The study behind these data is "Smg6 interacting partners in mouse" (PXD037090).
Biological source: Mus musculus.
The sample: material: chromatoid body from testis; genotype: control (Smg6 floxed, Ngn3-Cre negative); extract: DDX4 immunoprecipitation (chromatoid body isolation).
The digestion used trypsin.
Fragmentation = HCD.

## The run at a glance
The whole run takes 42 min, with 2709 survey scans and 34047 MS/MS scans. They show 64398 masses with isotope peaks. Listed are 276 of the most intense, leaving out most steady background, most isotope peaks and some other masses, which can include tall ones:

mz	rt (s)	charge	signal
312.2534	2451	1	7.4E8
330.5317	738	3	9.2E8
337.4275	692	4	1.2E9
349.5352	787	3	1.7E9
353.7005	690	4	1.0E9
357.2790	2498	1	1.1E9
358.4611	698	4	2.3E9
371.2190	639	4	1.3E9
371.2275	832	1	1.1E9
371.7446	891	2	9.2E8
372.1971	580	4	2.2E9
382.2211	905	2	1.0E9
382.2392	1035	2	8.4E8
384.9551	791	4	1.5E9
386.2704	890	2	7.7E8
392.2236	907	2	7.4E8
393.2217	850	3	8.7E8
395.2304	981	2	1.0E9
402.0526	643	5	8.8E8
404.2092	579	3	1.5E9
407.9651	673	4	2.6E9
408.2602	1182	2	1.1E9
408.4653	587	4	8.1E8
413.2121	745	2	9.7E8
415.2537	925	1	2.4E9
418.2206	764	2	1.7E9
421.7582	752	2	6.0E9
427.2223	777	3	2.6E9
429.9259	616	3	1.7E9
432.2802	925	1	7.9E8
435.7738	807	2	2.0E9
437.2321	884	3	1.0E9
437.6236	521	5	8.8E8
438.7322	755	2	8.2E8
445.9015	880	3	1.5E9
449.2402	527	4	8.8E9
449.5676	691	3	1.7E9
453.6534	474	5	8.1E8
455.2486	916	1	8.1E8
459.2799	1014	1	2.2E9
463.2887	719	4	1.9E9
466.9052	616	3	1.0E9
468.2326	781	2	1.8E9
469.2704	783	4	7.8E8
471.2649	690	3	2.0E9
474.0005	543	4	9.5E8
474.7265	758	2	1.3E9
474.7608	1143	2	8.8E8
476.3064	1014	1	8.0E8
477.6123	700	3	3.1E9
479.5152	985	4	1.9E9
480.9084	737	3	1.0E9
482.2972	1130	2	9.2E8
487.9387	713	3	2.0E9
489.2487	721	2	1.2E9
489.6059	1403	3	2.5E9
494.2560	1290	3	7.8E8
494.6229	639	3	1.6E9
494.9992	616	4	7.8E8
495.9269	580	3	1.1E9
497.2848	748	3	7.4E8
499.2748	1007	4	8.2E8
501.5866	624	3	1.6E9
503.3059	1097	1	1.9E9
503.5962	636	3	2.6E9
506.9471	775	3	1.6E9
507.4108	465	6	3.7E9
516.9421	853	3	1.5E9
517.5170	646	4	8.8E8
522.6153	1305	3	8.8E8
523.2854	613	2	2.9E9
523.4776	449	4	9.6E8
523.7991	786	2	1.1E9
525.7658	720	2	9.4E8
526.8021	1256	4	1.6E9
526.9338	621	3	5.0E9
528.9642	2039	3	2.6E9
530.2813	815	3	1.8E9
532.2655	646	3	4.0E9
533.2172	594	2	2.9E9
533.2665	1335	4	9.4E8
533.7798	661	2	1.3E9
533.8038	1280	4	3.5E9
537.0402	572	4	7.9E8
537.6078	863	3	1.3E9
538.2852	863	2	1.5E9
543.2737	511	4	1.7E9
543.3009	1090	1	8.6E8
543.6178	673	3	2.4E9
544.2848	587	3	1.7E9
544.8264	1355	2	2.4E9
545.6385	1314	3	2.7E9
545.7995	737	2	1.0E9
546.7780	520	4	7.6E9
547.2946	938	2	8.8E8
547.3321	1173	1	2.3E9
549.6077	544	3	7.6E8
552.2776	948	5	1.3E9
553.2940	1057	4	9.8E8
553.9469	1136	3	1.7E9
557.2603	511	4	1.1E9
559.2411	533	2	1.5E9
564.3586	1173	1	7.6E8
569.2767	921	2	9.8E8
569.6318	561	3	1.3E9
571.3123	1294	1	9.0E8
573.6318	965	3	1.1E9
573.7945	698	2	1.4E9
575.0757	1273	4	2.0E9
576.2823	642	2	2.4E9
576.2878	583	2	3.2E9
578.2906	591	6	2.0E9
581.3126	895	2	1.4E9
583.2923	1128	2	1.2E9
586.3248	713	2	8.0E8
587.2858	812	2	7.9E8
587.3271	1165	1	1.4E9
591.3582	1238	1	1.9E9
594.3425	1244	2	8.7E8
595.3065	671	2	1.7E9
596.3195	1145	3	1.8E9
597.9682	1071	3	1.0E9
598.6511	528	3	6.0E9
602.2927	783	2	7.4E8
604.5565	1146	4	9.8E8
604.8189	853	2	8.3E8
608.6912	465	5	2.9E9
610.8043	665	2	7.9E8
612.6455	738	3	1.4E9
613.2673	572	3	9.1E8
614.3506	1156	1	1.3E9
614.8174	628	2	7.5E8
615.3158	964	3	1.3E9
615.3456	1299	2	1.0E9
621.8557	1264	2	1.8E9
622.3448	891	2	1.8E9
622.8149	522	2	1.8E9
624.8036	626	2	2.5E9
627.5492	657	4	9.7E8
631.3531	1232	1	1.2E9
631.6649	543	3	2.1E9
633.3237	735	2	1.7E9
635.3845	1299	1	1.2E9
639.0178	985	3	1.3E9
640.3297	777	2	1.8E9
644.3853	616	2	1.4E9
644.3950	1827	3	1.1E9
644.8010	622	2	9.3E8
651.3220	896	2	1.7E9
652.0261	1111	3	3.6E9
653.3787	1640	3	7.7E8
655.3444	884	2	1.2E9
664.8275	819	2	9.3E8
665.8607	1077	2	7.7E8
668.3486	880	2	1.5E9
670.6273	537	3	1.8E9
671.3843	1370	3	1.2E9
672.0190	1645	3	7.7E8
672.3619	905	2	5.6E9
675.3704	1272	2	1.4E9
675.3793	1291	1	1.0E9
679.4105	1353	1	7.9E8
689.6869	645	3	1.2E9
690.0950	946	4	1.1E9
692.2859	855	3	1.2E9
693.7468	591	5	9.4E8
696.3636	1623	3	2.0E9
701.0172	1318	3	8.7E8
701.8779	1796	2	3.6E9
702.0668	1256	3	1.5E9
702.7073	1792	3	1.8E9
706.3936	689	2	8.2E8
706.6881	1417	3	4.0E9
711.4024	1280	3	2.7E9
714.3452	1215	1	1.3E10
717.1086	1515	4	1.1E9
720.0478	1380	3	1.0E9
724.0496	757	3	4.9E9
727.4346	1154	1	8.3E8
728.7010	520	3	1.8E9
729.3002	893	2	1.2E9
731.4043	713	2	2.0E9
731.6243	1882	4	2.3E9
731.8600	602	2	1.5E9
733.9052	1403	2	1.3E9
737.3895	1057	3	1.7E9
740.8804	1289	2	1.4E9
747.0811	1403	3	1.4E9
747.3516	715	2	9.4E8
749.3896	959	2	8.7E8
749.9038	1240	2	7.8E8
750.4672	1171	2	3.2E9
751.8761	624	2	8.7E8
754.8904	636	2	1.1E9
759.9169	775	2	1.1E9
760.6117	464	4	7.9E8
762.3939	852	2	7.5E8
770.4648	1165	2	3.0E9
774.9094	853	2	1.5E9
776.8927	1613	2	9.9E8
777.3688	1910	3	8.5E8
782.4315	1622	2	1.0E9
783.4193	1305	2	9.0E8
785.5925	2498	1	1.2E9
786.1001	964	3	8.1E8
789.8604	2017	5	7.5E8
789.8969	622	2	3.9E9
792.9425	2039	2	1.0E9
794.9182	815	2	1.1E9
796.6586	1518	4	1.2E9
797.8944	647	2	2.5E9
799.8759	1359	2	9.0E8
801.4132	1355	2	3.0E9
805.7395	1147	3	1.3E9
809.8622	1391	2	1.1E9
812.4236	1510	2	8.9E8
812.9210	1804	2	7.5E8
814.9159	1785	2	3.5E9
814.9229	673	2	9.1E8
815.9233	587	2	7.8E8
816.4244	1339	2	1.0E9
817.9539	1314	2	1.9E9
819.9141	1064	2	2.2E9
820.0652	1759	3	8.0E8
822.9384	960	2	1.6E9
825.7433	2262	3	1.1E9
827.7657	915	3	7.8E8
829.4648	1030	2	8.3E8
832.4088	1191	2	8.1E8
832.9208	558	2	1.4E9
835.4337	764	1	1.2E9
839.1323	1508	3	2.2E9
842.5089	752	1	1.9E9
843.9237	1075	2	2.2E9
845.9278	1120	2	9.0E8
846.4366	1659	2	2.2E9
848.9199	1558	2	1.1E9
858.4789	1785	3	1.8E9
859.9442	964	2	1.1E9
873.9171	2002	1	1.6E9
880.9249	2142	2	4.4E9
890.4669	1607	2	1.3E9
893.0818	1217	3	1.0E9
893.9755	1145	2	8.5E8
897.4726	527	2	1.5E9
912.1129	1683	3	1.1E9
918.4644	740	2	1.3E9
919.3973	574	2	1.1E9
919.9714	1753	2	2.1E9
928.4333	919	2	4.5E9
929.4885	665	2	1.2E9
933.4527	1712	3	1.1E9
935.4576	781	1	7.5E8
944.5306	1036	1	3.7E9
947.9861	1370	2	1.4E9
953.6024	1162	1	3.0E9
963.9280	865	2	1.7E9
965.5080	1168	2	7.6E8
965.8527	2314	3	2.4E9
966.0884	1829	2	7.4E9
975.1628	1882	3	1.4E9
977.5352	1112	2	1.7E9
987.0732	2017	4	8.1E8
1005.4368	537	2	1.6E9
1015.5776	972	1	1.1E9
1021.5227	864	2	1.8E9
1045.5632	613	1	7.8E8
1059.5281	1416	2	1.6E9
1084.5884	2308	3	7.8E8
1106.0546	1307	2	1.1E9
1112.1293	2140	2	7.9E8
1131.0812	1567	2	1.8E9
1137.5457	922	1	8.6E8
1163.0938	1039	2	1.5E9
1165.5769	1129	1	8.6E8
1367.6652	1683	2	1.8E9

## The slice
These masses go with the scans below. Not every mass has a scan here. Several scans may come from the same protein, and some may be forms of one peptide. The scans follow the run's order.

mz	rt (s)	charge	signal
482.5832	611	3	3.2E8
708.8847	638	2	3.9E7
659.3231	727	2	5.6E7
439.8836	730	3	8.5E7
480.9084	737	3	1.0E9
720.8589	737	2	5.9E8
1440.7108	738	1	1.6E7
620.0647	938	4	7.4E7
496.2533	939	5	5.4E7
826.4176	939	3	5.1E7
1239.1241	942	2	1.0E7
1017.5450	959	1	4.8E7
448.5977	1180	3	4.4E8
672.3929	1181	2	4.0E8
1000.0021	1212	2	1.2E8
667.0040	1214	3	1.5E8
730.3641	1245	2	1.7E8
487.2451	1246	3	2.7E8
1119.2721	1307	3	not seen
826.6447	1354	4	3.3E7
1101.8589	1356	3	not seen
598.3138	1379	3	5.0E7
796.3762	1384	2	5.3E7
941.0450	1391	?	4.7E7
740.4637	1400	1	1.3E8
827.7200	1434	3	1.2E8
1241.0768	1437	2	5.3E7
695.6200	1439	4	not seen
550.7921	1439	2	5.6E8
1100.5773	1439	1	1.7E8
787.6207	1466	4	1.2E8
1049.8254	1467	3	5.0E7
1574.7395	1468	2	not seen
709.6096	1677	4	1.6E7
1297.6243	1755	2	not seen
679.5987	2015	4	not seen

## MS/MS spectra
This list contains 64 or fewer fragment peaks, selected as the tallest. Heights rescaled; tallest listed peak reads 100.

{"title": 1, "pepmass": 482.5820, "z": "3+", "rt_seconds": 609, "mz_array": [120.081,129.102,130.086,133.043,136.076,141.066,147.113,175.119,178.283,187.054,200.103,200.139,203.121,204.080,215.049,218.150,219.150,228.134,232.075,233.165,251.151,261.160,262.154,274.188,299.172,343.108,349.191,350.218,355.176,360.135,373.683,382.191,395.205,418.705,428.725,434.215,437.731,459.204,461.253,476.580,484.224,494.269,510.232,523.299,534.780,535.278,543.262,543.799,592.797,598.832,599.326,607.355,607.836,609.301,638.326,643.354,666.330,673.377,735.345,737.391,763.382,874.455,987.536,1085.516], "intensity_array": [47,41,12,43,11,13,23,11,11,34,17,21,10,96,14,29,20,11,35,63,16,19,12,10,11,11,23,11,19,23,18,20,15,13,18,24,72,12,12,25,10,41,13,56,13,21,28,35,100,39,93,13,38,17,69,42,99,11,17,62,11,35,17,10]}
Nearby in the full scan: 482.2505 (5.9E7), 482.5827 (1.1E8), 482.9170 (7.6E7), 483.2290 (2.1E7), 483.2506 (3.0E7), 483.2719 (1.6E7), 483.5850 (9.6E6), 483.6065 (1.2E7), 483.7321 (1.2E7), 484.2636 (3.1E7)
Fragment assignments:
- y1 +K, 147.113
- y4 +YGR, 523.299
- y4++, 262.154
- y5 +D, 638.326
- y6 +V, 737.391
- y7 +H, 874.455
- y7++, 437.731
- y8 +L, 987.536
- y8++, 494.269
- y10++ +QV, 607.836
- y11++ +A, 643.354
- b2 +C[+57.0215]A, 232.075
- b3 +Q, 360.135
- b4 +V, 459.204
- b6++ +LH, 355.176
- y1-H2O, 129.102
- y1-NH3, 130.086
- y7-H2O++, 428.725
- y10-H2O++, 598.832
- y10-NH3++, 599.326
- b3-NH3, 343.108
- a1, 133.043
- a2, 204.080
- p-H2O+++, 476.580
- internal AQ, 200.103
- internal QV-CO, 200.139
- internal QV, 228.134
- internal LH, 251.151
- internal AQV, 299.172
- internal VLH, 350.218
- Imm-Y, 136.076
Shortlist:
- C[+57.0215]AQVLHVDYGRK (99%)

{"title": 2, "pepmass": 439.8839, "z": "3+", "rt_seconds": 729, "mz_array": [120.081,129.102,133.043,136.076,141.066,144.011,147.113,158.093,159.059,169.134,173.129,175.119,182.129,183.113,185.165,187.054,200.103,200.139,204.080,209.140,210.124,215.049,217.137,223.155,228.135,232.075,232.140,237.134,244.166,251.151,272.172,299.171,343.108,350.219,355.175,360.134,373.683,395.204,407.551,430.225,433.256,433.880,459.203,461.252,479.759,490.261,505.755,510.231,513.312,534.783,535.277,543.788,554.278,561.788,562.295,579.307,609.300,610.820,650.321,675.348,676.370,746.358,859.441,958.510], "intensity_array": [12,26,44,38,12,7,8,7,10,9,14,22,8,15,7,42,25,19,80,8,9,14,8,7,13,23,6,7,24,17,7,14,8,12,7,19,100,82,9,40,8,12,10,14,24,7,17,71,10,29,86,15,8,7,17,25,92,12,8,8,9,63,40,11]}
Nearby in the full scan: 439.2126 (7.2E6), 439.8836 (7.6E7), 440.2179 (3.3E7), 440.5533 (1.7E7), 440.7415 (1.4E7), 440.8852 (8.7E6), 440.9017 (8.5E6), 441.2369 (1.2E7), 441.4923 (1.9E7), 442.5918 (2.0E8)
Against scan 1, this peptide measures about 128.09 Da lighter. Shared peaks include scan 1's b2, b3, b4 and b6++. Shifted by that mass, divided by the ion's charge: scan 1's y4 to 395.204 (y3 here), y5 to 510.231 (y4 here), y6 to 609.300 (y5 here), y7 to 746.358 (y6 here), y7++ to 373.683 (y6++ here).
Fragment assignments:
- y1 +R, 175.119
- y2 +G, 232.140
- y3 +Y, 395.204
- y4 +D, 510.231
- y5 +V, 609.300
- y6 +H, 746.358
- y6++, 373.683
- y7 +L, 859.441
- y7++, 430.225
- y8 +V, 958.510
- y8++, 479.759
- y9++ +Q, 543.788
- y10++ +A, 579.307
- b2 +C[+57.0215]A, 232.075
- b3 +Q, 360.134
- b4 +V, 459.203
- b6++ +LH, 355.175
- y1-NH3, 158.093
- y9-H2O++, 534.783
- y9-NH3++, 535.277
- b3-NH3, 343.108
- b5-H2O, 554.278
- a1, 133.043
- a2, 204.080
- p-H2O+++, 433.880
- internal AQ, 200.103
- internal QV-CO, 200.139
- internal HV-CO, 209.140
- internal LH-CO, 223.155
- internal QV, 228.135
- internal HV, 237.134
- internal LH, 251.151
- internal AQV, 299.171
- internal VLH, 350.219
- Imm-Y, 136.076
Shortlist:
- C[+57.0215]AQVLHVDYGR (99%)

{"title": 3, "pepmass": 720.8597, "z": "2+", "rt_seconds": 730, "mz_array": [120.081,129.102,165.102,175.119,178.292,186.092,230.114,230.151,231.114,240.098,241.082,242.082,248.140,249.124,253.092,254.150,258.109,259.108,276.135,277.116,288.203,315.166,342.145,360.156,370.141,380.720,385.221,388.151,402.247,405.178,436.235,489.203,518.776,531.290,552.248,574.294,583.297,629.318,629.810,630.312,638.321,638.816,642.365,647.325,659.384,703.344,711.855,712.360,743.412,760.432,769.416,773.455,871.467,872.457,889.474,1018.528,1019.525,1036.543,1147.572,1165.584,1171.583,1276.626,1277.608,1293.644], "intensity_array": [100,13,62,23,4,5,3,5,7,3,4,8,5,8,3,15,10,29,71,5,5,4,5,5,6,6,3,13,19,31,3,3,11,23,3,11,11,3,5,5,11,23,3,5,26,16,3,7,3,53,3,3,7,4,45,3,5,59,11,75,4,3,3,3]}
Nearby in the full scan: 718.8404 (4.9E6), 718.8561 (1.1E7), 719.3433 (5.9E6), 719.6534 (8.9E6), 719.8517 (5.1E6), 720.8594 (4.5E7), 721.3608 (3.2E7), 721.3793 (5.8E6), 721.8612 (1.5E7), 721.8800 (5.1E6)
Fragment assignments:
- y1 +R, 175.119
- y2 +I, 288.203
- y3 +N, 402.247
- y4 +E, 531.290
- y5 +K, 659.384
- y6 +T, 760.432
- y6++, 380.720
- y7 +E, 889.474
- y8 +F, 1036.543
- y8++, 518.776
- y9 +E, 1165.584
- y9++, 583.297
- y10 +Q, 1293.644
- y10++, 647.325
- b2 +FQ, 276.135
- b3 +E, 405.178
- b4 +F, 552.248
- y3-NH3, 385.221
- y6-NH3, 743.412
- y7-H2O, 871.467
- y7-NH3, 872.457
- y7-H2O++, 436.235
- y8-H2O, 1018.528
- y8-NH3, 1019.525
- y9-H2O, 1147.572
- y9-H2O++, 574.294
- y10-NH3, 1276.626
- y10-H2O++, 638.321
- y10-NH3++, 638.816
- b2-NH3, 259.108
- b3-NH3, 388.151
- a2, 248.140
- p-H2O++, 711.855
- internal QE-CO, 230.114
- internal TK, 230.151
- internal QE-H2O, 240.098
- internal EF-CO, 249.124
- internal QE, 258.109
- internal EF, 277.116
- Imm-F, 120.081
Shortlist:
- FQEFETKENIR (99%)

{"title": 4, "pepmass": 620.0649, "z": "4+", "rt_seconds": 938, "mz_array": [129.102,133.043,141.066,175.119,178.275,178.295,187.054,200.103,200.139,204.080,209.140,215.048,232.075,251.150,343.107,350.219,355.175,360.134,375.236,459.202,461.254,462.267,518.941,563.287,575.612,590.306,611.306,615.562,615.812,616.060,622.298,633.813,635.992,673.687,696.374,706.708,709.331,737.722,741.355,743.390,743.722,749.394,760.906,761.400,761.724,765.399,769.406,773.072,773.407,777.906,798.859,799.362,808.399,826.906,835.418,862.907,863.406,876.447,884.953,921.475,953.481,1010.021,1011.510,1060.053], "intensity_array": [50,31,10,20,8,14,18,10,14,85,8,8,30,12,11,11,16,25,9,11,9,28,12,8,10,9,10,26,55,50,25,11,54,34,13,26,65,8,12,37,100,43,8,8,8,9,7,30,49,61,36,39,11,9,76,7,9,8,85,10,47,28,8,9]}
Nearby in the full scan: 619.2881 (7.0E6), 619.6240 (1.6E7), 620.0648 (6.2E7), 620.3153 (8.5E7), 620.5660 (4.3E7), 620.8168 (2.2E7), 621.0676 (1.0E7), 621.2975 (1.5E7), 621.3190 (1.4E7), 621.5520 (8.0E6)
Relative to scan 1, the neutral mass is about 1031.51 Da heavier. Recurring here: that scan's b2, b3, b4 and b6++. Shifted by that mass, divided by the ion's charge: scan 1's y4++ to 777.906 (y13++ here), y7++ to 953.481 (y16++ here), y8++ to 1010.021 (y17++ here).
Fragment assignments:
- y1 +R, 175.119
- y3 +SL, 375.236
- y4 +S, 462.267
- y5 +C[+57.0215], 622.298
- y8 +LVS, 921.475
- y12++, 696.374
- y13++ +Y, 777.906
- y13+++, 518.941
- y16++ +HVD, 953.481
- y16+++, 635.992
- y17++ +L, 1010.021
- y17+++, 673.687
- y18+++ +V, 706.708
- y19+++ +Q, 749.394
- y20+++ +A, 773.072
- b2 +C[+57.0215]A, 232.075
- b3 +Q, 360.134
- b4 +V, 459.202
- b6++ +LH, 355.175
- b14++, 835.418
- b15++ +V, 884.953
- b15+++, 590.306
- b3-NH3, 343.107
- b14-NH3++, 826.906
- b15-NH3++, 876.447
- a1, 133.043
- a2, 204.080
- p-H2O++++, 615.562
- p-NH3++++, 615.812
- internal AQ, 200.103
- internal LH, 251.150
- internal VLH, 350.219
- p-NH3++++ iso1, 616.060
- y20+++ iso1, 773.407
Shortlist:
- C[+57.0215]AQVLHVDYGRKELVSC[+57.0215]SSLR (99%)

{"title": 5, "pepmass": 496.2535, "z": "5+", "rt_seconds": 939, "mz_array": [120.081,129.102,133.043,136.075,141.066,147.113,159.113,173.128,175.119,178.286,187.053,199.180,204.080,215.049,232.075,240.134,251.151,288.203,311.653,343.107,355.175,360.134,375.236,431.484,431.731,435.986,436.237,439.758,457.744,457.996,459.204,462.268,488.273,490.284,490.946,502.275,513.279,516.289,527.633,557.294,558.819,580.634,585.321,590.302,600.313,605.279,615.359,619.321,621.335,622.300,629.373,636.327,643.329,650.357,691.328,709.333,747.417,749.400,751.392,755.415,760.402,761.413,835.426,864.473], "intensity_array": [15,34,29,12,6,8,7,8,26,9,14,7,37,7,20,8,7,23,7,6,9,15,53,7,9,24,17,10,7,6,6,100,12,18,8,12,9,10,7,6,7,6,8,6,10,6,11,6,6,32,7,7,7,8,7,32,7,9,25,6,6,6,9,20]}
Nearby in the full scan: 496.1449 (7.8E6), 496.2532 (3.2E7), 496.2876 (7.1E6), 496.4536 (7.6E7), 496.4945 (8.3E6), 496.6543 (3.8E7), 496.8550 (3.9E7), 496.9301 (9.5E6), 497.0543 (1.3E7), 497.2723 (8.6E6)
The same neutral mass as scan 4, at another charge and at about the same time. Recurring here: that scan's b4, b6++, b14++, y1, y3, y4, y5 and y19+++.
Fragment assignments:
- y1 +R, 175.119
- y2 +L, 288.203
- y3 +S, 375.236
- y4 +S, 462.268
- y5 +C[+57.0215], 622.300
- y5++, 311.653
- y19+++, 749.400
- b2 +C[+57.0215]A, 232.075
- b3 +Q, 360.134
- b4 +V, 459.204
- b6++ +LH, 355.175
- b14++, 835.426
- b14+++, 557.294
- b16+++ +VS, 619.321
- y5-NH3, 605.279
- b3-NH3, 343.107
- b6-H2O, 691.328
- a1, 133.043
- a2, 204.080
- internal LH, 251.151
- Imm-Y, 136.075
Shortlist:
- C[+57.0215]AQVLHVDYGRKELVSC[+57.0215]SSLR (99%)

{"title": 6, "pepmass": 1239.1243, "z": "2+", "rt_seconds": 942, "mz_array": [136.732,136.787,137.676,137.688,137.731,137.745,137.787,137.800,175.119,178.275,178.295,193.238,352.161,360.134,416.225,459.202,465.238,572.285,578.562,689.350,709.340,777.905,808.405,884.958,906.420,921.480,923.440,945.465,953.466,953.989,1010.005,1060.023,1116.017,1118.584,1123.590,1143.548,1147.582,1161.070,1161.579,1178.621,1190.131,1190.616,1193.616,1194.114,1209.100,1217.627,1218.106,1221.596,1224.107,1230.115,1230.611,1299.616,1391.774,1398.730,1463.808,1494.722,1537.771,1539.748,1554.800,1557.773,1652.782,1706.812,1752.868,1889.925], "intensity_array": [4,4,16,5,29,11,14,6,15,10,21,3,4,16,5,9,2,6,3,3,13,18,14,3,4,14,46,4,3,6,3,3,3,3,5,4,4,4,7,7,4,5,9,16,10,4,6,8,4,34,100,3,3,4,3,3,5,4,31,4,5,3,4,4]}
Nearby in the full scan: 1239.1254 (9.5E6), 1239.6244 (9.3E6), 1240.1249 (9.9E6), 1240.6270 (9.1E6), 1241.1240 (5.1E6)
The same neutral mass as scan 5, at another charge and at about the same time. Recurring here: scan 5's b3, b4 and y1.
Fragment assignments:
- y1 +R, 175.119
- y8, 921.480
- y10 +KE, 1178.621
- y13 +YGR, 1554.800
- y13++, 777.905
- y19++, 1123.590
- b3 +C[+57.0215]AQ, 360.134
- b4 +V, 459.202
- b5 +L, 572.285
- b6 +H, 709.340
- b7 +V, 808.405
- b8 +D, 923.440
- b11 +YGR, 1299.616
- b15++, 884.958
- y10-NH3, 1161.579
- y13-NH3, 1537.771
- y14-NH3, 1652.782
- b8-NH3, 906.420
- b13-NH3, 1539.748
- b20-NH3++, 1143.548
- p-H2O++, 1230.115
- p-NH3++, 1230.611
- internal HVD, 352.161
Shortlist:
- C[+57.0215]AQVLHVDYGRKELVSC[+57.0215]SSLR (99%)

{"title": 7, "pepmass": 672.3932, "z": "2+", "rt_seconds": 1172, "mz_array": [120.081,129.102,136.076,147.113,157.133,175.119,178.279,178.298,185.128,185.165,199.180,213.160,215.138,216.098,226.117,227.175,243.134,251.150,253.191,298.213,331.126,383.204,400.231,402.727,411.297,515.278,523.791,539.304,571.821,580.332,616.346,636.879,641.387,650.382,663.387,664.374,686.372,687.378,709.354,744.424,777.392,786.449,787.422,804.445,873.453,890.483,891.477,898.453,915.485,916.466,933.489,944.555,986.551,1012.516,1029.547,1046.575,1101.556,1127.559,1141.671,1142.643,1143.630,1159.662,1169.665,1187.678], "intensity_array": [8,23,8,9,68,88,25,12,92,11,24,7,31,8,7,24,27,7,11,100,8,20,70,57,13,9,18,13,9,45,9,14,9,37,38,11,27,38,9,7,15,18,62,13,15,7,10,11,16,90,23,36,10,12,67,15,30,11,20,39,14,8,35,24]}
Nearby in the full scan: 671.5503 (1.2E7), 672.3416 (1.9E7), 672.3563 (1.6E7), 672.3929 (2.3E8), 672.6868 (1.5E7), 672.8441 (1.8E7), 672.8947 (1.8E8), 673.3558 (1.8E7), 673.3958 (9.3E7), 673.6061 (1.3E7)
Fragment assignments:
- y1 +R, 175.119
- y3 +PQ, 400.231
- y6 +TFR, 804.445
- y6++, 402.727
- y7 +E, 933.489
- y8 +L, 1046.575
- y8++, 523.791
- y9 +L, 1159.662
- y9++, 580.332
- y10++ +L, 636.879
- b2 +AL, 185.128
- b3 +L, 298.213
- b4 +L, 411.297
- b6 +ET, 641.387
- b8 +FR, 944.555
- b10 +PQ, 1169.665
- y3-NH3, 383.204
- y4-NH3, 539.304
- y5-NH3, 686.372
- y6-NH3, 787.422
- y7-H2O, 915.485
- y7-NH3, 916.466
- y8-NH3, 1029.547
- y8-NH3++, 515.278
- y9-NH3++, 571.821
- a2, 157.133
- a10, 1141.671
- p-H2O++, 663.387
- internal LL-CO, 199.180
- internal LE-CO, 215.138
- internal PQ, 226.117
- internal LL, 227.175
- internal LE, 243.134
- Imm-F, 120.081
Shortlist:
- ALLLETFRPQR (99%)

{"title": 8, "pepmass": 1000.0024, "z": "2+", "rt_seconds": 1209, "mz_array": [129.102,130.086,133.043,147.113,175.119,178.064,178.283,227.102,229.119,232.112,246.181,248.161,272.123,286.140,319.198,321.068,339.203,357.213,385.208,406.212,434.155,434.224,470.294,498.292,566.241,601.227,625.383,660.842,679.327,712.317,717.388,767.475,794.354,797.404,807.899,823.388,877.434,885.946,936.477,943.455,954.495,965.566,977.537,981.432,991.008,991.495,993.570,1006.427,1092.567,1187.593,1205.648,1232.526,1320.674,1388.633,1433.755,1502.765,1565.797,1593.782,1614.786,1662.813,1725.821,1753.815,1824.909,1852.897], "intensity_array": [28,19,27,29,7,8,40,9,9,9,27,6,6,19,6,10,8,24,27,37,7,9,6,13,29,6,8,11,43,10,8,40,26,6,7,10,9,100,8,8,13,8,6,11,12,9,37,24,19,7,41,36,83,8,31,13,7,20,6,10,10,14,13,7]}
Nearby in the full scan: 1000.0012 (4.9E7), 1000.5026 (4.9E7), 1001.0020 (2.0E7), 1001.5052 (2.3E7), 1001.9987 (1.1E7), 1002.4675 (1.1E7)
Fragment assignments:
- y1 +K, 147.113
- y2 +V, 246.181
- y3 +C[+57.0215], 406.212
- y4 +C[+57.0215], 566.241
- y5 +L, 679.327
- y6 +D, 794.354
- y8 +PD, 1006.427
- y10 +PE, 1232.526
- y11 +R, 1388.633
- y13 +IL, 1614.786
- y13++, 807.899
- y15++ +GV, 885.946
- y16++ +D, 943.455
- b2 +LD, 229.119
- b3 +G, 286.140
- b4 +V, 385.208
- b5 +I, 498.292
- b7 +LR, 767.475
- b9 +PE, 993.570
- b11 +PD, 1205.648
- b12 +D, 1320.674
- b12++, 660.842
- b13 +L, 1433.755
- b13++, 717.388
- b14 +C[+57.0215], 1593.782
- b14++, 797.404
- b15 +C[+57.0215], 1753.815
- b16 +V, 1852.897
- y1-H2O, 129.102
- y1-NH3, 130.086
- y15-NH3++, 877.434
- a4, 357.213
- a5, 470.294
- a14, 1565.797
- a15, 1725.821
- p-H2O++, 991.008
- p-NH3++, 991.495
- internal PE, 227.102
- internal DGV, 272.123
- internal C[+57.0215]C[+57.0215], 321.068
- internal LC[+57.0215]C[+57.0215], 434.155
- internal PDDLC[+57.0215], 601.227
- Imm-C(cam), 133.043
Shortlist:
- LDGVILRPEPDDLC[+57.0215]C[+57.0215]VK (99%)

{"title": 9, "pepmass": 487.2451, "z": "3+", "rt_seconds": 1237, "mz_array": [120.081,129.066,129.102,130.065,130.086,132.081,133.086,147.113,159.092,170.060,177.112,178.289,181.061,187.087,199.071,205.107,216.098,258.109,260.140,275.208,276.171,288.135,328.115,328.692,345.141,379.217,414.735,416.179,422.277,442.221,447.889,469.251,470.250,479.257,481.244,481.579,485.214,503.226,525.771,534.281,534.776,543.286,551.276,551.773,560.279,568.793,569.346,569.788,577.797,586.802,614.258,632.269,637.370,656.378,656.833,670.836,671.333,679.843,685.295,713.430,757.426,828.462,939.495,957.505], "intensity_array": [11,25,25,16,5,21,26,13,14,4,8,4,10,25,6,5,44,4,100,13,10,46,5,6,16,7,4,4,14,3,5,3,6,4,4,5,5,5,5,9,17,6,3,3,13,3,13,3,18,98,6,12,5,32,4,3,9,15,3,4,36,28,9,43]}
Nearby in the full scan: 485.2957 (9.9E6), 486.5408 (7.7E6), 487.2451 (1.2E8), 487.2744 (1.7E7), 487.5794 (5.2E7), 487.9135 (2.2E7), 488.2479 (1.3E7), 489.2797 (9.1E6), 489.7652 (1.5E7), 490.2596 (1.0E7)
Fragment assignments:
- y1 +K, 147.113
- y2 +K, 275.208
- y3 +F, 422.277
- y4 +F, 569.346
- y5 +S, 656.378
- y5++, 328.692
- y6 +T, 757.426
- y6++, 379.217
- y7 +A, 828.462
- y7++, 414.735
- y8 +E, 957.505
- y8++, 479.257
- y9++ +Q, 543.286
- y10++ +S, 586.802
- y11++ +W, 679.843
- b2 +TW, 288.135
- b4 +SQ, 503.226
- b5 +E, 632.269
- y1-H2O, 129.102
- y1-NH3, 130.086
- y8-H2O, 939.495
- y8-H2O++, 470.250
- y9-H2O++, 534.281
- y9-NH3++, 534.776
- y10-H2O++, 577.797
- y11-H2O++, 670.836
- y11-NH3++, 671.333
- b4-H2O, 485.214
- b5-H2O, 614.258
- b6-H2O, 685.295
- a2, 260.140
- p-H2O+++, 481.244
- internal SQ, 216.098
- internal QE, 258.109
- internal FK, 276.171
- internal SQE, 345.141
- internal SQEA, 416.179
- Imm-F, 120.081
- Imm-W, 159.092
- p-H2O+++ iso1, 481.579
Shortlist:
- TWSQEATSFFKK (99%)

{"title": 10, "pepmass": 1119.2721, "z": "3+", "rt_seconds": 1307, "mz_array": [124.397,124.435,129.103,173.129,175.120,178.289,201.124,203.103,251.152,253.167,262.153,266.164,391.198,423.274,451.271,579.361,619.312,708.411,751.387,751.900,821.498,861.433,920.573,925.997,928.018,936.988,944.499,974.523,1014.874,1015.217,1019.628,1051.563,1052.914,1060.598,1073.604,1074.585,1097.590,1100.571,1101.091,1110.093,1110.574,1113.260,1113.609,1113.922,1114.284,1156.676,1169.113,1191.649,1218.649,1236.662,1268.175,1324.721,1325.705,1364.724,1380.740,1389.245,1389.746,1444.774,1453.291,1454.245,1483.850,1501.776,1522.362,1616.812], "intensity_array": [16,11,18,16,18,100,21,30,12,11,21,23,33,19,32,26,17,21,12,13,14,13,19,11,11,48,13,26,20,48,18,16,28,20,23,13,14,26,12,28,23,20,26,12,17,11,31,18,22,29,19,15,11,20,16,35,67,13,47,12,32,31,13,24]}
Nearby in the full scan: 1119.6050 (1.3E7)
Fragment assignments:
- y1 +R, 175.120
- y2 +S, 262.153
- y3 +E, 391.198
- y5 +LD, 619.312
- y7 +EI, 861.433
- y8 +I, 974.523
- y9 +V, 1073.604
- y10 +Y, 1236.662
- y11 +Q, 1364.724
- y12 +H, 1501.776
- y12++, 751.387
- y13 +D, 1616.812
- y15++ +KQ, 936.988
- y18++ +VLD, 1100.571
- y19++ +H, 1169.113
- y20++ +V, 1218.649
- y21++ +V, 1268.175
- y22++ +L, 1324.721
- y23++ +E, 1389.245
- y24++ +K, 1453.291
- b2 +TV, 201.124
- b4 +LH, 451.271
- b5 +K, 579.361
- b6 +E, 708.411
- b7 +L, 821.498
- b8 +V, 920.573
- b9 +V, 1019.628
- b10 +H, 1156.676
- b13 +VLD, 1483.850
- b16++ +KQD, 928.018
- b18++ +HQ, 1060.598
- b20++ +YV, 1191.649
- y23-NH3++, 1380.740
- y24-NH3++, 1444.774
- a2, 173.129
- a4, 423.274
- p-H2O+++, 1113.260
- p-NH3+++, 1113.609
- internal LH, 251.152
- internal HK, 266.164
- y23++ iso1, 1389.746
Shortlist:
- TVLHKELVVHVLDKQDHQYVIEILDESR (99%)

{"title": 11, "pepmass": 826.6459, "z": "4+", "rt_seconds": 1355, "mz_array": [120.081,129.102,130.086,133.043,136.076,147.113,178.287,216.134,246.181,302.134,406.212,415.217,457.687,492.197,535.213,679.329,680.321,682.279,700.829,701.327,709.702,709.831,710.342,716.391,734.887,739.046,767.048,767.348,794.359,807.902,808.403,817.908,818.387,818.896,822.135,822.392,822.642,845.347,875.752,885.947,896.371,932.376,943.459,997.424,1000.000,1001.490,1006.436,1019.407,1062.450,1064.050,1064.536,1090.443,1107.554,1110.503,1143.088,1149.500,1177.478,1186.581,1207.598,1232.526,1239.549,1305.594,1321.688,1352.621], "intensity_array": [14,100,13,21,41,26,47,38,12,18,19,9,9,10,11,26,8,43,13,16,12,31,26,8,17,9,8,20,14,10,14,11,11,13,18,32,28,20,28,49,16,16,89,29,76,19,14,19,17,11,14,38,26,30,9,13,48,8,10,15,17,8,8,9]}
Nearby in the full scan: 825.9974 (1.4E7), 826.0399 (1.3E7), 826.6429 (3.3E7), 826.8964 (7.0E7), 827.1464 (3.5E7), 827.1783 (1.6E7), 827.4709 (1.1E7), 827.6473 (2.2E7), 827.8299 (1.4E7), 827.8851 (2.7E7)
Compared with scan 8, the neutral mass is about 1304.56 Da heavier. Recurring here: scan 8's y3, y5, y6, y8, y10, y13++, y15++ and y16++.
Fragment assignments:
- y1 +K, 147.113
- y2 +V, 246.181
- y3 +C[+57.0215], 406.212
- y5 +LC[+57.0215], 679.329
- y6 +D, 794.359
- y8 +PD, 1006.436
- y10 +PE, 1232.526
- y13++ +ILR, 807.902
- y15++ +GV, 885.947
- y16++ +D, 943.459
- y17++ +L, 1000.000
- y18++ +K, 1064.050
- y18+++, 709.702
- y20++ +AS, 1143.088
- b4, 535.213
- b5 +F, 682.279
- b6 +Y, 845.347
- b7 +S, 932.376
- b8 +S, 1019.407
- b9 +A, 1090.443
- b10 +S, 1177.478
- b12++ +KL, 709.831
- b13++ +D, 767.348
- b23+++, 875.752
- y1-H2O, 129.102
- y1-NH3, 130.086
- b7-H2O++, 457.687
- b12-H2O++, 700.829
- a9, 1062.450
- p-H2O++++, 822.135
- p-NH3++++, 822.392
- internal SK, 216.134
- Imm-F, 120.081
- Imm-C(cam), 133.043
- Imm-Y, 136.076
- b12-H2O++ iso1, 701.327
- y13++ iso1, 808.403
- p-NH3++++ iso1, 822.642
Shortlist:
- RMC[+57.0215]SFYSSASKLDGVILRPEPDDLC[+57.0215]C[+57.0215]VK (99%)

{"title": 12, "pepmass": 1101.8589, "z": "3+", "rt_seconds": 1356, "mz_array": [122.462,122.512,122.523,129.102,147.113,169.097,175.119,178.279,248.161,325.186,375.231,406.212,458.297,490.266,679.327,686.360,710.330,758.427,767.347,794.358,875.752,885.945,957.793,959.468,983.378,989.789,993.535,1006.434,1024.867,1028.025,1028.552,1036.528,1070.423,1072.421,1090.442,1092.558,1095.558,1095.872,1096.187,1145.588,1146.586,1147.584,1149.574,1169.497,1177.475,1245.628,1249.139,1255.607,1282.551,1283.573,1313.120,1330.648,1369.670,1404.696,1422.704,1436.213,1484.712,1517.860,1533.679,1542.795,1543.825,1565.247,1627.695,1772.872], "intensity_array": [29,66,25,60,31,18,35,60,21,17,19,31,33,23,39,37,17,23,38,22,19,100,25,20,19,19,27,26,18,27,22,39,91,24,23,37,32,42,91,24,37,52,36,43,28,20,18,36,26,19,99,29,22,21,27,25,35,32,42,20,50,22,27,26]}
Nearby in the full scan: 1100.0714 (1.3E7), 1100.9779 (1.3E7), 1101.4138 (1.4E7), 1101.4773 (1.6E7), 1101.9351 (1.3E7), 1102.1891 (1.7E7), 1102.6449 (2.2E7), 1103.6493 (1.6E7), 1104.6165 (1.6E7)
The same neutral mass as scan 11, in a different charge state and at about the same time. The peaks in common include scan 11's b10, b13++, y1, y3, y5, y6, y8 and y15++.
Fragment assignments:
- y1 +K, 147.113
- y3 +C[+57.0215]V, 406.212
- y5 +LC[+57.0215], 679.327
- y6 +D, 794.358
- y8 +PD, 1006.434
- y15++, 885.945
- b9, 1090.442
- b10 +S, 1177.475
- b13 +KLD, 1533.679
- b13++, 767.347
- b18++, 1036.528
- b20++ +PE, 1149.574
- b22++ +PD, 1255.607
- b23++ +D, 1313.120
- b24++ +L, 1369.670
- y1-H2O, 129.102
- y27-H2O++, 1565.247
- b9-H2O, 1072.421
- b18-NH3++, 1028.025
- p-NH3+++, 1096.187
Shortlist:
- RMC[+57.0215]SFYSSASKLDGVILRPEPDDLC[+57.0215]C[+57.0215]VK (90%)

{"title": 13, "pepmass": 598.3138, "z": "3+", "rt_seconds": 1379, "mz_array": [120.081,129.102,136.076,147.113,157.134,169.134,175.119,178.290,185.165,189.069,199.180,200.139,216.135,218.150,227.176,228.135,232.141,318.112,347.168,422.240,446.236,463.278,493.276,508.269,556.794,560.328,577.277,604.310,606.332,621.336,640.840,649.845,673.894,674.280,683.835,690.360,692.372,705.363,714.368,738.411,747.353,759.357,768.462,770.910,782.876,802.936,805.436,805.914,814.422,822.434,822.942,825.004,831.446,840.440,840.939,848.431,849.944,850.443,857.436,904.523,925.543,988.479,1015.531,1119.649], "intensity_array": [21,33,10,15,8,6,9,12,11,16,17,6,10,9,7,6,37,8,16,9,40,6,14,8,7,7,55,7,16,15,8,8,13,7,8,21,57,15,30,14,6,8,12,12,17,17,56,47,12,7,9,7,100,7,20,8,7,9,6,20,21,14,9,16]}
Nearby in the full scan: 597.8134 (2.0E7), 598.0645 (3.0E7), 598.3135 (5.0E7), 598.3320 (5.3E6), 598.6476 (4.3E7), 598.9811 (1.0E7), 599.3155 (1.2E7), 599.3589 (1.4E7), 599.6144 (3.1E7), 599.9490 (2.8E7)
Fragment assignments:
- y1 +K, 147.113
- y2 +A, 218.150
- y4 +GF, 422.240
- y5 +A, 493.276
- y6 +Q, 621.336
- y7 +A, 692.372
- y9 +VI, 904.523
- y11 +SK, 1119.649
- y11++, 560.328
- y13++ +NI, 673.894
- y14++ +E, 738.411
- y15++ +E, 802.936
- y16++ +G, 831.446
- b2 +MG, 189.069
- b3 +E, 318.112
- b6 +ENI, 674.280
- b9 +SKV, 988.479
- y1-H2O, 129.102
- y2-H2O, 200.139
- y6-NH3, 604.310
- y16-H2O++, 822.434
- Imm-F, 120.081
- y16-H2O++ iso1, 822.942
Shortlist:
- MGEENISKVIAQAGFAK (99%)

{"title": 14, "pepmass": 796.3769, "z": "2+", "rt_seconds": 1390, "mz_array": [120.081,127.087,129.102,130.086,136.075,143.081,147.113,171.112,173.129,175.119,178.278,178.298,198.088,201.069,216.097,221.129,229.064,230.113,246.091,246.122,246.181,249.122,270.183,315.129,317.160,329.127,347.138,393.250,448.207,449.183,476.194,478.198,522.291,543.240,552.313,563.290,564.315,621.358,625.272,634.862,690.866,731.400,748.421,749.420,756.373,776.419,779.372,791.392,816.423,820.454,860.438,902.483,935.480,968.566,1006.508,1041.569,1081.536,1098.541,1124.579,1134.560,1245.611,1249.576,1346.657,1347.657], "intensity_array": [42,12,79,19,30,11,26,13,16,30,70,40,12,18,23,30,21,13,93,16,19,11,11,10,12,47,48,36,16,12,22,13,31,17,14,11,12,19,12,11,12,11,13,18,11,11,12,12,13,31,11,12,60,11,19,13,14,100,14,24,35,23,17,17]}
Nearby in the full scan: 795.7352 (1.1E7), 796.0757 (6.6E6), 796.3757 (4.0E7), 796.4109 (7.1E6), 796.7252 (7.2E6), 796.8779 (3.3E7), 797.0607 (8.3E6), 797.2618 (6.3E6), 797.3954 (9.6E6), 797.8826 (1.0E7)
Fragment assignments:
- y1 +K, 147.113
- y2 +V, 246.181
- y3 +F, 393.250
- y4 +E, 522.291
- y5 +V, 621.358
- y6 +Q, 749.420
- y7 +A, 820.454
- y8 +D, 935.480
- y9 +Y, 1098.541
- y10 +F, 1245.611
- y11 +T, 1346.657
- b2 +MN, 246.091
- b3 +T, 347.138
- y1-H2O, 129.102
- y1-NH3, 130.086
- y6-H2O, 731.400
- b2-NH3, 229.064
- b3-H2O, 329.127
- b4-H2O, 476.194
- internal NT-H2O, 198.088
- internal NT, 216.097
- internal TF-CO, 221.129
- internal TF, 249.122
- internal DAQ, 315.129
- Imm-F, 120.081
- Imm-Y, 136.075
- y11 iso1, 1347.657
Shortlist:
- MNTFYDAQVEFVK (99%)

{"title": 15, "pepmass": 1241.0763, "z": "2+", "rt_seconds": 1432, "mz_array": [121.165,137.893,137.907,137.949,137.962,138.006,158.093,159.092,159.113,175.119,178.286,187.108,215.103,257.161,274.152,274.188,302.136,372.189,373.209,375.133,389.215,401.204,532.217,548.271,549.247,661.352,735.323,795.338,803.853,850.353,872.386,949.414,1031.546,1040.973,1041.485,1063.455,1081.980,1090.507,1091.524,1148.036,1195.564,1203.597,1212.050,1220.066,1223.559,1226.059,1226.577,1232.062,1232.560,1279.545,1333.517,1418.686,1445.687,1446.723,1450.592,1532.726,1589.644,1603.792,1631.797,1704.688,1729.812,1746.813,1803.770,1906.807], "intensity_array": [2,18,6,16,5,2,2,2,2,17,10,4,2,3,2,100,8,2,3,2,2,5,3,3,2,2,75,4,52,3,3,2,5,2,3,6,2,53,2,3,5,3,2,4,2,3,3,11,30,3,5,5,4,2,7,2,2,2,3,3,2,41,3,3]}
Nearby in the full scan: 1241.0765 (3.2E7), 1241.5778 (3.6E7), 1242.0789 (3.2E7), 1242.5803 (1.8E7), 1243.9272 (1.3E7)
Fragment assignments:
- y1 +R, 175.119
- y2 +V, 274.188
- y3 +D, 389.215
- y4 +C[+57.0215], 549.247
- y5 +W, 735.323
- y6 +D, 850.353
- y7 +V, 949.414
- y8 +N, 1063.455
- y10 +SE, 1279.545
- y12 +GN, 1450.592
- y13++ +R, 803.853
- y17++, 1040.973
- y18++ +V, 1090.507
- y19++ +D, 1148.036
- b2 +SV, 187.108
- b3 +D, 302.136
- b4 +V, 401.204
- b5 +F, 548.271
- b6 +L, 661.352
- b9 +VDR, 1031.546
- b13, 1418.686
- b14 +N, 1532.726
- b15 +V, 1631.797
- b16 +D, 1746.813
- y1-NH3, 158.093
- y2-NH3, 257.161
- y3-NH3, 372.189
- y4-NH3, 532.217
- y13-NH3++, 795.338
- y14-NH3, 1704.688
- y15-NH3, 1803.770
- y18-NH3++, 1081.980
- b16-NH3, 1729.812
- a2, 159.113
- a4, 373.209
- p-H2O++, 1232.062
- p-NH3++, 1232.560
- internal VD, 215.103
- internal C[+57.0215]DV, 375.133
- Imm-W, 159.092
Shortlist:
- SVDVFLVDRGNSENVDWC[+57.0215]DVR (99%)

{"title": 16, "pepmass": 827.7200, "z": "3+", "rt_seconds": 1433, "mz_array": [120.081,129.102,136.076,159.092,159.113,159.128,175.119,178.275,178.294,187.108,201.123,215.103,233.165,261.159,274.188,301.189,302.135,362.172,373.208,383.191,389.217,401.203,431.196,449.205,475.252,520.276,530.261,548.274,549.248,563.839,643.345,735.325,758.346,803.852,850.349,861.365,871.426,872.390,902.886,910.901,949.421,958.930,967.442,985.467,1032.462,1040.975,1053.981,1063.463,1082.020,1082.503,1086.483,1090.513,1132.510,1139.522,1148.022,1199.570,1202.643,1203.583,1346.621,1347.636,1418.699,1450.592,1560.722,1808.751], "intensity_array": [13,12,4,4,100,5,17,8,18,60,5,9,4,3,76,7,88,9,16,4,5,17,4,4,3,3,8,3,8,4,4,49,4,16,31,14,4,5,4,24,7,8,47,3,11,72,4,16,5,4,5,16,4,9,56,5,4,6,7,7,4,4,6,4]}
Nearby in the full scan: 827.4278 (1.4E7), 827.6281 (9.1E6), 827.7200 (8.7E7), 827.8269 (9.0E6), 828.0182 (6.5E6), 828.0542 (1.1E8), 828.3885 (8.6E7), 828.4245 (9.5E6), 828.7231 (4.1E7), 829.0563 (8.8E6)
The same neutral mass as scan 15, in a different charge state and at about the same time. Shared peaks include scan 15's y6, y7, y8, y12, y13++, y17++, y18++ and y19++.
Fragment assignments:
- y1 +R, 175.119
- y2 +V, 274.188
- y3 +D, 389.217
- y4 +C[+57.0215], 549.248
- y5 +W, 735.325
- y6 +D, 850.349
- y7 +V, 949.421
- y8 +N, 1063.463
- y12, 1450.592
- y13++ +R, 803.852
- y14++ +D, 861.365
- y15++ +V, 910.901
- y16++ +L, 967.442
- y17++ +F, 1040.975
- y18++ +V, 1090.513
- y19++ +D, 1148.022
- b2 +SV, 187.108
- b3 +D, 302.135
- b4 +V, 401.203
- b5 +F, 548.274
- b13, 1418.699
- y16-NH3++, 958.930
- y17-NH3++, 1032.462
- y19-NH3++, 1139.522
- b4-H2O, 383.191
- b5-H2O, 530.261
- b6-H2O, 643.345
- b14-NH3++, 758.346
- a2, 159.113
- a4, 373.208
- a5, 520.276
- internal VD, 215.103
- internal FL-CO, 233.165
- internal FL, 261.159
- internal DVF, 362.172
- internal DVFL, 475.252
- Imm-F, 120.081
- Imm-W, 159.092
Shortlist:
- SVDVFLVDRGNSENVDWC[+57.0215]DVR (99%)

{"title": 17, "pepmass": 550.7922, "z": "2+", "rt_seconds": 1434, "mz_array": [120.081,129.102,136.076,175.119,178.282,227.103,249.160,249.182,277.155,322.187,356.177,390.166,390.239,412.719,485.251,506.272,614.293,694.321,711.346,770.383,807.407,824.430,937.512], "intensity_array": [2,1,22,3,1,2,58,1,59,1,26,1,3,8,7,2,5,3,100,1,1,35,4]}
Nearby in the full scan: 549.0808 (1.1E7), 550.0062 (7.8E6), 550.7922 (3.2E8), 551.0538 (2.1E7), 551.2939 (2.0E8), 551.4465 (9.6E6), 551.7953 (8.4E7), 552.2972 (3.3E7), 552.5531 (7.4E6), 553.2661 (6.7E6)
Fragment assignments:
- y1 +R, 175.119
- y2 +F, 322.187
- y3 +Y, 485.251
- y4 +E, 614.293
- y5 +P, 711.346
- y5++, 356.177
- y6 +L, 824.430
- y6++, 412.719
- y7 +L, 937.512
- b2 +YL, 277.155
- b3 +L, 390.239
- y5-NH3, 694.321
- y6-NH3, 807.407
- a2, 249.160
- internal PE, 227.103
- internal PEY, 390.166
- Imm-F, 120.081
- Imm-Y, 136.076
Shortlist:
- YLLPEYFR (99%)

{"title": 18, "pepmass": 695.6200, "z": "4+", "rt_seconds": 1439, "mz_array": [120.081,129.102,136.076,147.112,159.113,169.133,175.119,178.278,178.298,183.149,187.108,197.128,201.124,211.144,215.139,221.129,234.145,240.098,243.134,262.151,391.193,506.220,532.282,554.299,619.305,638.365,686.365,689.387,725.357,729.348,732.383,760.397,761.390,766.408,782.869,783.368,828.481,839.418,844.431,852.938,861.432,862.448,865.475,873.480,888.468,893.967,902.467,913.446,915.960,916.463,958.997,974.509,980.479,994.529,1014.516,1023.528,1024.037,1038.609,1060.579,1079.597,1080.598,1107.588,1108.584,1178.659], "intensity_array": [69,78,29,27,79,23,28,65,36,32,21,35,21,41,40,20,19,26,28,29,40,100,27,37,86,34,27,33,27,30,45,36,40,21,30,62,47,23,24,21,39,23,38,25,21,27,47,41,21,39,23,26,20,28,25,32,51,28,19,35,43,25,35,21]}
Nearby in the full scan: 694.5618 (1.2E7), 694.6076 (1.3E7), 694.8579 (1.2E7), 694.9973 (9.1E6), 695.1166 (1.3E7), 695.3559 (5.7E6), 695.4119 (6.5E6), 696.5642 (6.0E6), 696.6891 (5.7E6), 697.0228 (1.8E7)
Fragment assignments:
- y1 +R, 175.119
- y2 +S, 262.151
- y3 +E, 391.193
- y4 +D, 506.220
- y5 +L, 619.305
- y6 +I, 732.383
- y7 +E, 861.432
- y8 +I, 974.509
- b2 +EL, 243.134
- b14++, 852.938
- b15++ +V, 902.467
- b17++ +IE, 1023.528
- b14-NH3++, 844.431
- b15-NH3++, 893.967
- a2, 215.139
- Imm-Y, 136.076
- b17++ iso1, 1024.037
Shortlist:
- ELVVHVLDKQDHQYVIEILDESR at M+2 (90%)

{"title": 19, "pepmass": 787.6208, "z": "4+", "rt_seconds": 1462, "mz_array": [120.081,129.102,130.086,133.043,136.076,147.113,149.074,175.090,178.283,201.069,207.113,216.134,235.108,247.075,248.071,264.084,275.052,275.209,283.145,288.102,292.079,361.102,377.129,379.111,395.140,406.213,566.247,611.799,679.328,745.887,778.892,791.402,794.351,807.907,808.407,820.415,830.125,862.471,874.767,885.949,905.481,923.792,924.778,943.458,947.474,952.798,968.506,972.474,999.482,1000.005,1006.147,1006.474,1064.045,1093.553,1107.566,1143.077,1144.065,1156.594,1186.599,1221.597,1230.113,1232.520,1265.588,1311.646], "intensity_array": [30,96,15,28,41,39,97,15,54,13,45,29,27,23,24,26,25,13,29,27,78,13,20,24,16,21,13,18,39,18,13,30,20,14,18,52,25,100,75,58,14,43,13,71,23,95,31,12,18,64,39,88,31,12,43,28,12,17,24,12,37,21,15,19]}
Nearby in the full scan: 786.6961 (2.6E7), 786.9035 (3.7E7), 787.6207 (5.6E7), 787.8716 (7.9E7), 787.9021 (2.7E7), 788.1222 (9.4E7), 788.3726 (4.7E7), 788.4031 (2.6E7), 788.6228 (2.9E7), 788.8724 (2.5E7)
Relative to scan 11, this peptide measures about 156.10 Da lighter. The peaks in common include scan 11's y6, y10, y13++, y15++, y16++, y17++, y18++ and y20++. Shifted by that mass: that scan's b4 to 379.111 (b3 here).
Fragment assignments:
- y1 +K, 147.113
- y3 +C[+57.0215]V, 406.213
- y4 +C[+57.0215], 566.247
- y5 +L, 679.328
- y6 +D, 794.351
- y10, 1232.520
- y13++ +ILR, 807.907
- y15++ +GV, 885.949
- y16++ +D, 943.458
- y17++ +L, 1000.005
- y18++ +K, 1064.045
- y19++ +S, 1107.566
- y20++ +A, 1143.077
- y21++ +S, 1186.599
- y21+++, 791.402
- y22++ +S, 1230.113
- y22+++, 820.415
- y23++ +Y, 1311.646
- y23+++, 874.767
- y24+++ +F, 923.792
- y25+++ +S, 952.798
- y26+++ +C[+57.0215], 1006.147
- b2 +MC[+57.0215], 292.079
- b3 +S, 379.111
- y1-H2O, 129.102
- y1-NH3, 130.086
- y22-NH3++, 1221.597
- b3-H2O, 361.102
- a2, 264.084
- internal SF-CO, 207.113
- internal SK, 216.134
- internal SF, 235.108
- internal C[+57.0215]S, 248.071
- internal C[+57.0215]SF-H2O, 377.129
- internal C[+57.0215]SF, 395.140
- Imm-F, 120.081
- Imm-C(cam), 133.043
- Imm-Y, 136.076
- y13++ iso1, 808.407
- y26+++ iso1, 1006.474
Shortlist:
- MC[+57.0215]SFYSSASKLDGVILRPEPDDLC[+57.0215]C[+57.0215]VK (99%)

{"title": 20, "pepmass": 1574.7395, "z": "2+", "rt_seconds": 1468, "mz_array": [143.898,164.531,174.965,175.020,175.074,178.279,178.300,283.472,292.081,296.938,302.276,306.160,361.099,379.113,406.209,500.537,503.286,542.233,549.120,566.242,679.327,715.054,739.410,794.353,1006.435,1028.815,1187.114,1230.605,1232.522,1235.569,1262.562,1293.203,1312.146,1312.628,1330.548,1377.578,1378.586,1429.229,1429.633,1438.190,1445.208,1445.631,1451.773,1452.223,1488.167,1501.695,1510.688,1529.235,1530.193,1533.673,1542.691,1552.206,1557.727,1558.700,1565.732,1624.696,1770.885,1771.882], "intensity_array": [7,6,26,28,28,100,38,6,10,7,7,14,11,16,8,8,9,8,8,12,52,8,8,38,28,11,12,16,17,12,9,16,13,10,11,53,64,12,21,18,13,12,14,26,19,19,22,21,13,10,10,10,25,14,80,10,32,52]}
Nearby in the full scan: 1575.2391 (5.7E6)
Fragment assignments:
- y3 +C[+57.0215]VK, 406.209
- y4 +C[+57.0215], 566.242
- y5 +L, 679.327
- y6 +D, 794.353
- y8 +PD, 1006.435
- y10 +PE, 1232.522
- y12 +LR, 1501.695
- y15 +GVI, 1770.885
- b2 +MC[+57.0215], 292.081
- b3 +S, 379.113
- b11, 1262.562
- b12 +D, 1377.578
- b14 +GV, 1533.673
- b3-H2O, 361.099
- p-NH3++, 1565.732
- b12 iso1, 1378.586
- y15 iso1, 1771.882
Shortlist:
- MC[+57.0215]SFYSSASKLDGVILRPEPDDLC[+57.0215]C[+57.0215]VK at M+1 (90%)

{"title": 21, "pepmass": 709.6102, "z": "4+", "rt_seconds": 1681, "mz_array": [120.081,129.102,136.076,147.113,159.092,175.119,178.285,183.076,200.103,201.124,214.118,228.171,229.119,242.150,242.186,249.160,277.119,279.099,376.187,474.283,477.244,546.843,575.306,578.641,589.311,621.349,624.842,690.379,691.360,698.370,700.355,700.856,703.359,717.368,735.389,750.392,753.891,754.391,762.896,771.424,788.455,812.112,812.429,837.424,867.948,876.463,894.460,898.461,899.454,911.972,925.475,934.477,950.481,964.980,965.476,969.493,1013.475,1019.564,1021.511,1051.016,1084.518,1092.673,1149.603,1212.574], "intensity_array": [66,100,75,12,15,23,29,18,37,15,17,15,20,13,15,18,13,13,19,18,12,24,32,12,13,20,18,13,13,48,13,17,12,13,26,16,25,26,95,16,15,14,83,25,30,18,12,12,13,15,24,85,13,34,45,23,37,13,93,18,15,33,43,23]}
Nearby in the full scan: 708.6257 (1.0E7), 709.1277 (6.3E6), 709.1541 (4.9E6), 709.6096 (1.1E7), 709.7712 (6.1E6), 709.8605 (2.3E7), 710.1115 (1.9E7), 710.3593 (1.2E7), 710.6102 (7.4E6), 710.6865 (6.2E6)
Fragment assignments:
- y1 +R, 175.119
- y3 +WI, 474.283
- y4 +F, 621.349
- y5 +E, 750.392
- y6 +S, 837.424
- y7 +P, 934.477
- y8 +S, 1021.511
- y9 +K, 1149.603
- y9++, 575.306
- y10++ +V, 624.842
- y11++ +F, 698.370
- y12++ +E, 762.896
- y13++ +V, 812.429
- y14++ +Q, 876.463
- y15++ +A, 911.972
- y16++ +D, 969.493
- y17++ +Y, 1051.016
- b2 +LK, 242.186
- b6, 735.389
- b8 +YD, 1013.475
- b9 +A, 1084.518
- b10 +Q, 1212.574
- y12-H2O++, 753.891
- y12-NH3++, 754.391
- y14-NH3++, 867.948
- b6-H2O, 717.368
- b15-NH3++, 899.454
- internal AQ, 200.103
- internal VE-CO, 201.124
- internal VK, 228.171
- internal VE, 229.119
- internal EF, 277.119
- internal YD, 279.099
- internal VEF, 376.187
- Imm-F, 120.081
- Imm-Y, 136.076
- Imm-W, 159.092
Shortlist:
- LKMNTFYDAQVEFVKSPSEFWIR (99%)

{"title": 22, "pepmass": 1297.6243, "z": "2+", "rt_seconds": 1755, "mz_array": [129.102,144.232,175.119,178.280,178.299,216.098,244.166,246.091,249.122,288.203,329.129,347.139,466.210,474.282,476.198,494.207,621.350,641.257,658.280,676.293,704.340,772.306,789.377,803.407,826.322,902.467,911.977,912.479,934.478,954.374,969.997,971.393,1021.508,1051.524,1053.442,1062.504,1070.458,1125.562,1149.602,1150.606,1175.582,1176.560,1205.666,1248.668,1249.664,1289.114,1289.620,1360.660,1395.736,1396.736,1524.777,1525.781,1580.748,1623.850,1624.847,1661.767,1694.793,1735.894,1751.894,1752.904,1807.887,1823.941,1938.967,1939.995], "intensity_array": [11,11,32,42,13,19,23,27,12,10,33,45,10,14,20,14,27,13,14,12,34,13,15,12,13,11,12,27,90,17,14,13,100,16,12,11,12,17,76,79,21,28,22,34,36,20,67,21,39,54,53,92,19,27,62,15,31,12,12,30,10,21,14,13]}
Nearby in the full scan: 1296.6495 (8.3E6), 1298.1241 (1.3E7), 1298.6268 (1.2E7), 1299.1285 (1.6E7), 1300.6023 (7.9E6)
Relative to scan 21, this peptide measures about 241.18 Da lighter. Shared peaks include that scan's y1, y3, y4, y7, y8, y9 and y15++. Shifted by that mass: that scan's b6 to 494.207 (b4 here), b10 to 971.393 (b8 here).
Fragment assignments:
- y1 +R, 175.119
- y2 +I, 288.203
- y3 +W, 474.282
- y4 +F, 621.350
- y7 +PSE, 934.478
- y8 +S, 1021.508
- y9 +K, 1149.602
- y10 +V, 1248.668
- y11 +F, 1395.736
- y12 +E, 1524.777
- y13 +V, 1623.850
- y14 +Q, 1751.894
- y15++ +A, 911.977
- b2 +MN, 246.091
- b3 +T, 347.139
- b4 +F, 494.207
- b8, 971.393
- b9 +V, 1070.458
- b3-H2O, 329.129
- b4-H2O, 476.198
- b8-NH3, 954.374
- b9-NH3, 1053.442
- a4, 466.210
- p-NH3++, 1289.114
- internal NT, 216.098
- internal TF, 249.122
- y9 iso1, 1150.606
- y10 iso1, 1249.664
- y11 iso1, 1396.736
- y12 iso1, 1525.781
Shortlist:
- MNTFYDAQVEFVKSPSEFWIR (99%)

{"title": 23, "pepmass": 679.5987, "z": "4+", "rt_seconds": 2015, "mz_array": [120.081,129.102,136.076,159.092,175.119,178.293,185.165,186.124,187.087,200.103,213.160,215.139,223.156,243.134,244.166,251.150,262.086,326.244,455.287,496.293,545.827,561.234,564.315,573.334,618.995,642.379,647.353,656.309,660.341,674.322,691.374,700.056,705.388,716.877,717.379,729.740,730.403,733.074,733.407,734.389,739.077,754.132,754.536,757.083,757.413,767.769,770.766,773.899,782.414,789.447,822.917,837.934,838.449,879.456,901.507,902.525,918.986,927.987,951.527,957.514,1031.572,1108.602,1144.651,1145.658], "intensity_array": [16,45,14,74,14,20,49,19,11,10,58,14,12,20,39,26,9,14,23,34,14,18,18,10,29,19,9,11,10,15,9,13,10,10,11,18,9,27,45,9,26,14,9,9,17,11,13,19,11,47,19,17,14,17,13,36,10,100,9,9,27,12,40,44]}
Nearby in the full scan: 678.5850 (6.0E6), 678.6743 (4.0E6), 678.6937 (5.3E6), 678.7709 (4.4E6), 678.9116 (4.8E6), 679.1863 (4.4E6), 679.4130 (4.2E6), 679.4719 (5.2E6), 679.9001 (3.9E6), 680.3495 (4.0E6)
Fragment assignments:
- y6, 757.413
- y8 +EA, 957.514
- y14++, 822.917
- y15++ +L, 879.456
- y16++ +P, 927.987
- y16+++, 618.995
- b2 +C[+57.0215]T, 262.086
- b5 +LAD, 561.234
- b6 +I, 674.322
- y1-H2O, 129.102
- y16-H2O++, 918.986
- b6-H2O, 656.309
- Imm-F, 120.081
- Imm-W, 159.092
Shortlist:
- C[+57.0215]TLADIWPLGKTWSQEATSFFKK at M+1 (90%)

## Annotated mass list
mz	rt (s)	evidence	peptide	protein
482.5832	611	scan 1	C[+57.0215]AQVLHVDYGRK	Tdrd6
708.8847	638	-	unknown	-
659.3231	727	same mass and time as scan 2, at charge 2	C[+57.0215]AQVLHVDYGR	Tdrd6
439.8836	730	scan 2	C[+57.0215]AQVLHVDYGR	Tdrd6
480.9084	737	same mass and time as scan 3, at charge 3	FQEFETKENIR	Tdrd6
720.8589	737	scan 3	FQEFETKENIR	Tdrd6
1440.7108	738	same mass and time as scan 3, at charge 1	FQEFETKENIR	Tdrd6
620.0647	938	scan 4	C[+57.0215]AQVLHVDYGRKELVSC[+57.0215]SSLR	Tdrd6
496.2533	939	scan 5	C[+57.0215]AQVLHVDYGRKELVSC[+57.0215]SSLR	Tdrd6
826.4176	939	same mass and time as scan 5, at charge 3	C[+57.0215]AQVLHVDYGRKELVSC[+57.0215]SSLR	Tdrd6
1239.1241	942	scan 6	C[+57.0215]AQVLHVDYGRKELVSC[+57.0215]SSLR	Tdrd6
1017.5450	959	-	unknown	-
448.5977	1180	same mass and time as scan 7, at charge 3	ALLLETFRPQR	Tdrd6
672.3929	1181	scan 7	ALLLETFRPQR	Tdrd6
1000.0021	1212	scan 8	LDGVILRPEPDDLC[+57.0215]C[+57.0215]VK	Tdrd6
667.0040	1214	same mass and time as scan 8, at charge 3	LDGVILRPEPDDLC[+57.0215]C[+57.0215]VK	Tdrd6
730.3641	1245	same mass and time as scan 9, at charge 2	TWSQEATSFFKK	Tdrd6
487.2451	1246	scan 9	TWSQEATSFFKK	Tdrd6
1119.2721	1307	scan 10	TVLHKELVVHVLDKQDHQYVIEILDESR	Tdrd6
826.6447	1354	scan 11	RMC[+57.0215]SFYSSASKLDGVILRPEPDDLC[+57.0215]C[+57.0215]VK	Tdrd6
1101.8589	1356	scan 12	RMC[+57.0215]SFYSSASKLDGVILRPEPDDLC[+57.0215]C[+57.0215]VK	Tdrd6
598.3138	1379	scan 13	MGEENISKVIAQAGFAK	Tdrd6
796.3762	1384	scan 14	MNTFYDAQVEFVK	Tdrd6
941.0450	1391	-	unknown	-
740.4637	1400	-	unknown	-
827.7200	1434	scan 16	SVDVFLVDRGNSENVDWC[+57.0215]DVR	Tdrd6
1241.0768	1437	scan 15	SVDVFLVDRGNSENVDWC[+57.0215]DVR	Tdrd6
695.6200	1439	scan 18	ELVVHVLDKQDHQYVIEILDESR at M+2	Tdrd6
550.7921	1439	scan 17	YLLPEYFR	Tdrd6
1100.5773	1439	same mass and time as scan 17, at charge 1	YLLPEYFR	Tdrd6
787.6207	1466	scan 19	MC[+57.0215]SFYSSASKLDGVILRPEPDDLC[+57.0215]C[+57.0215]VK	Tdrd6
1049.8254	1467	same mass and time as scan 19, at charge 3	MC[+57.0215]SFYSSASKLDGVILRPEPDDLC[+57.0215]C[+57.0215]VK	Tdrd6
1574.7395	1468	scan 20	MC[+57.0215]SFYSSASKLDGVILRPEPDDLC[+57.0215]C[+57.0215]VK at M+1	Tdrd6
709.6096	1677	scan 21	LKMNTFYDAQVEFVKSPSEFWIR	Tdrd6
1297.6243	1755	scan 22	MNTFYDAQVEFVKSPSEFWIR	Tdrd6
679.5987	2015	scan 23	C[+57.0215]TLADIWPLGKTWSQEATSFFKK at M+1	Tdrd6

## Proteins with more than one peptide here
- Scans 1, 2, 3, 4, 5, 6, 7, 8, 9, 10, 11, 12, 13, 14, 15, 16, 17, 18, 19, 20, 21, 22 and 23: 18 peptides of Tudor domain-containing protein 6 (Tdrd6, P61407). These scans cover residues 328-367, 489-511, 525-552, 570-590 and 606-684 of its 2134 residues.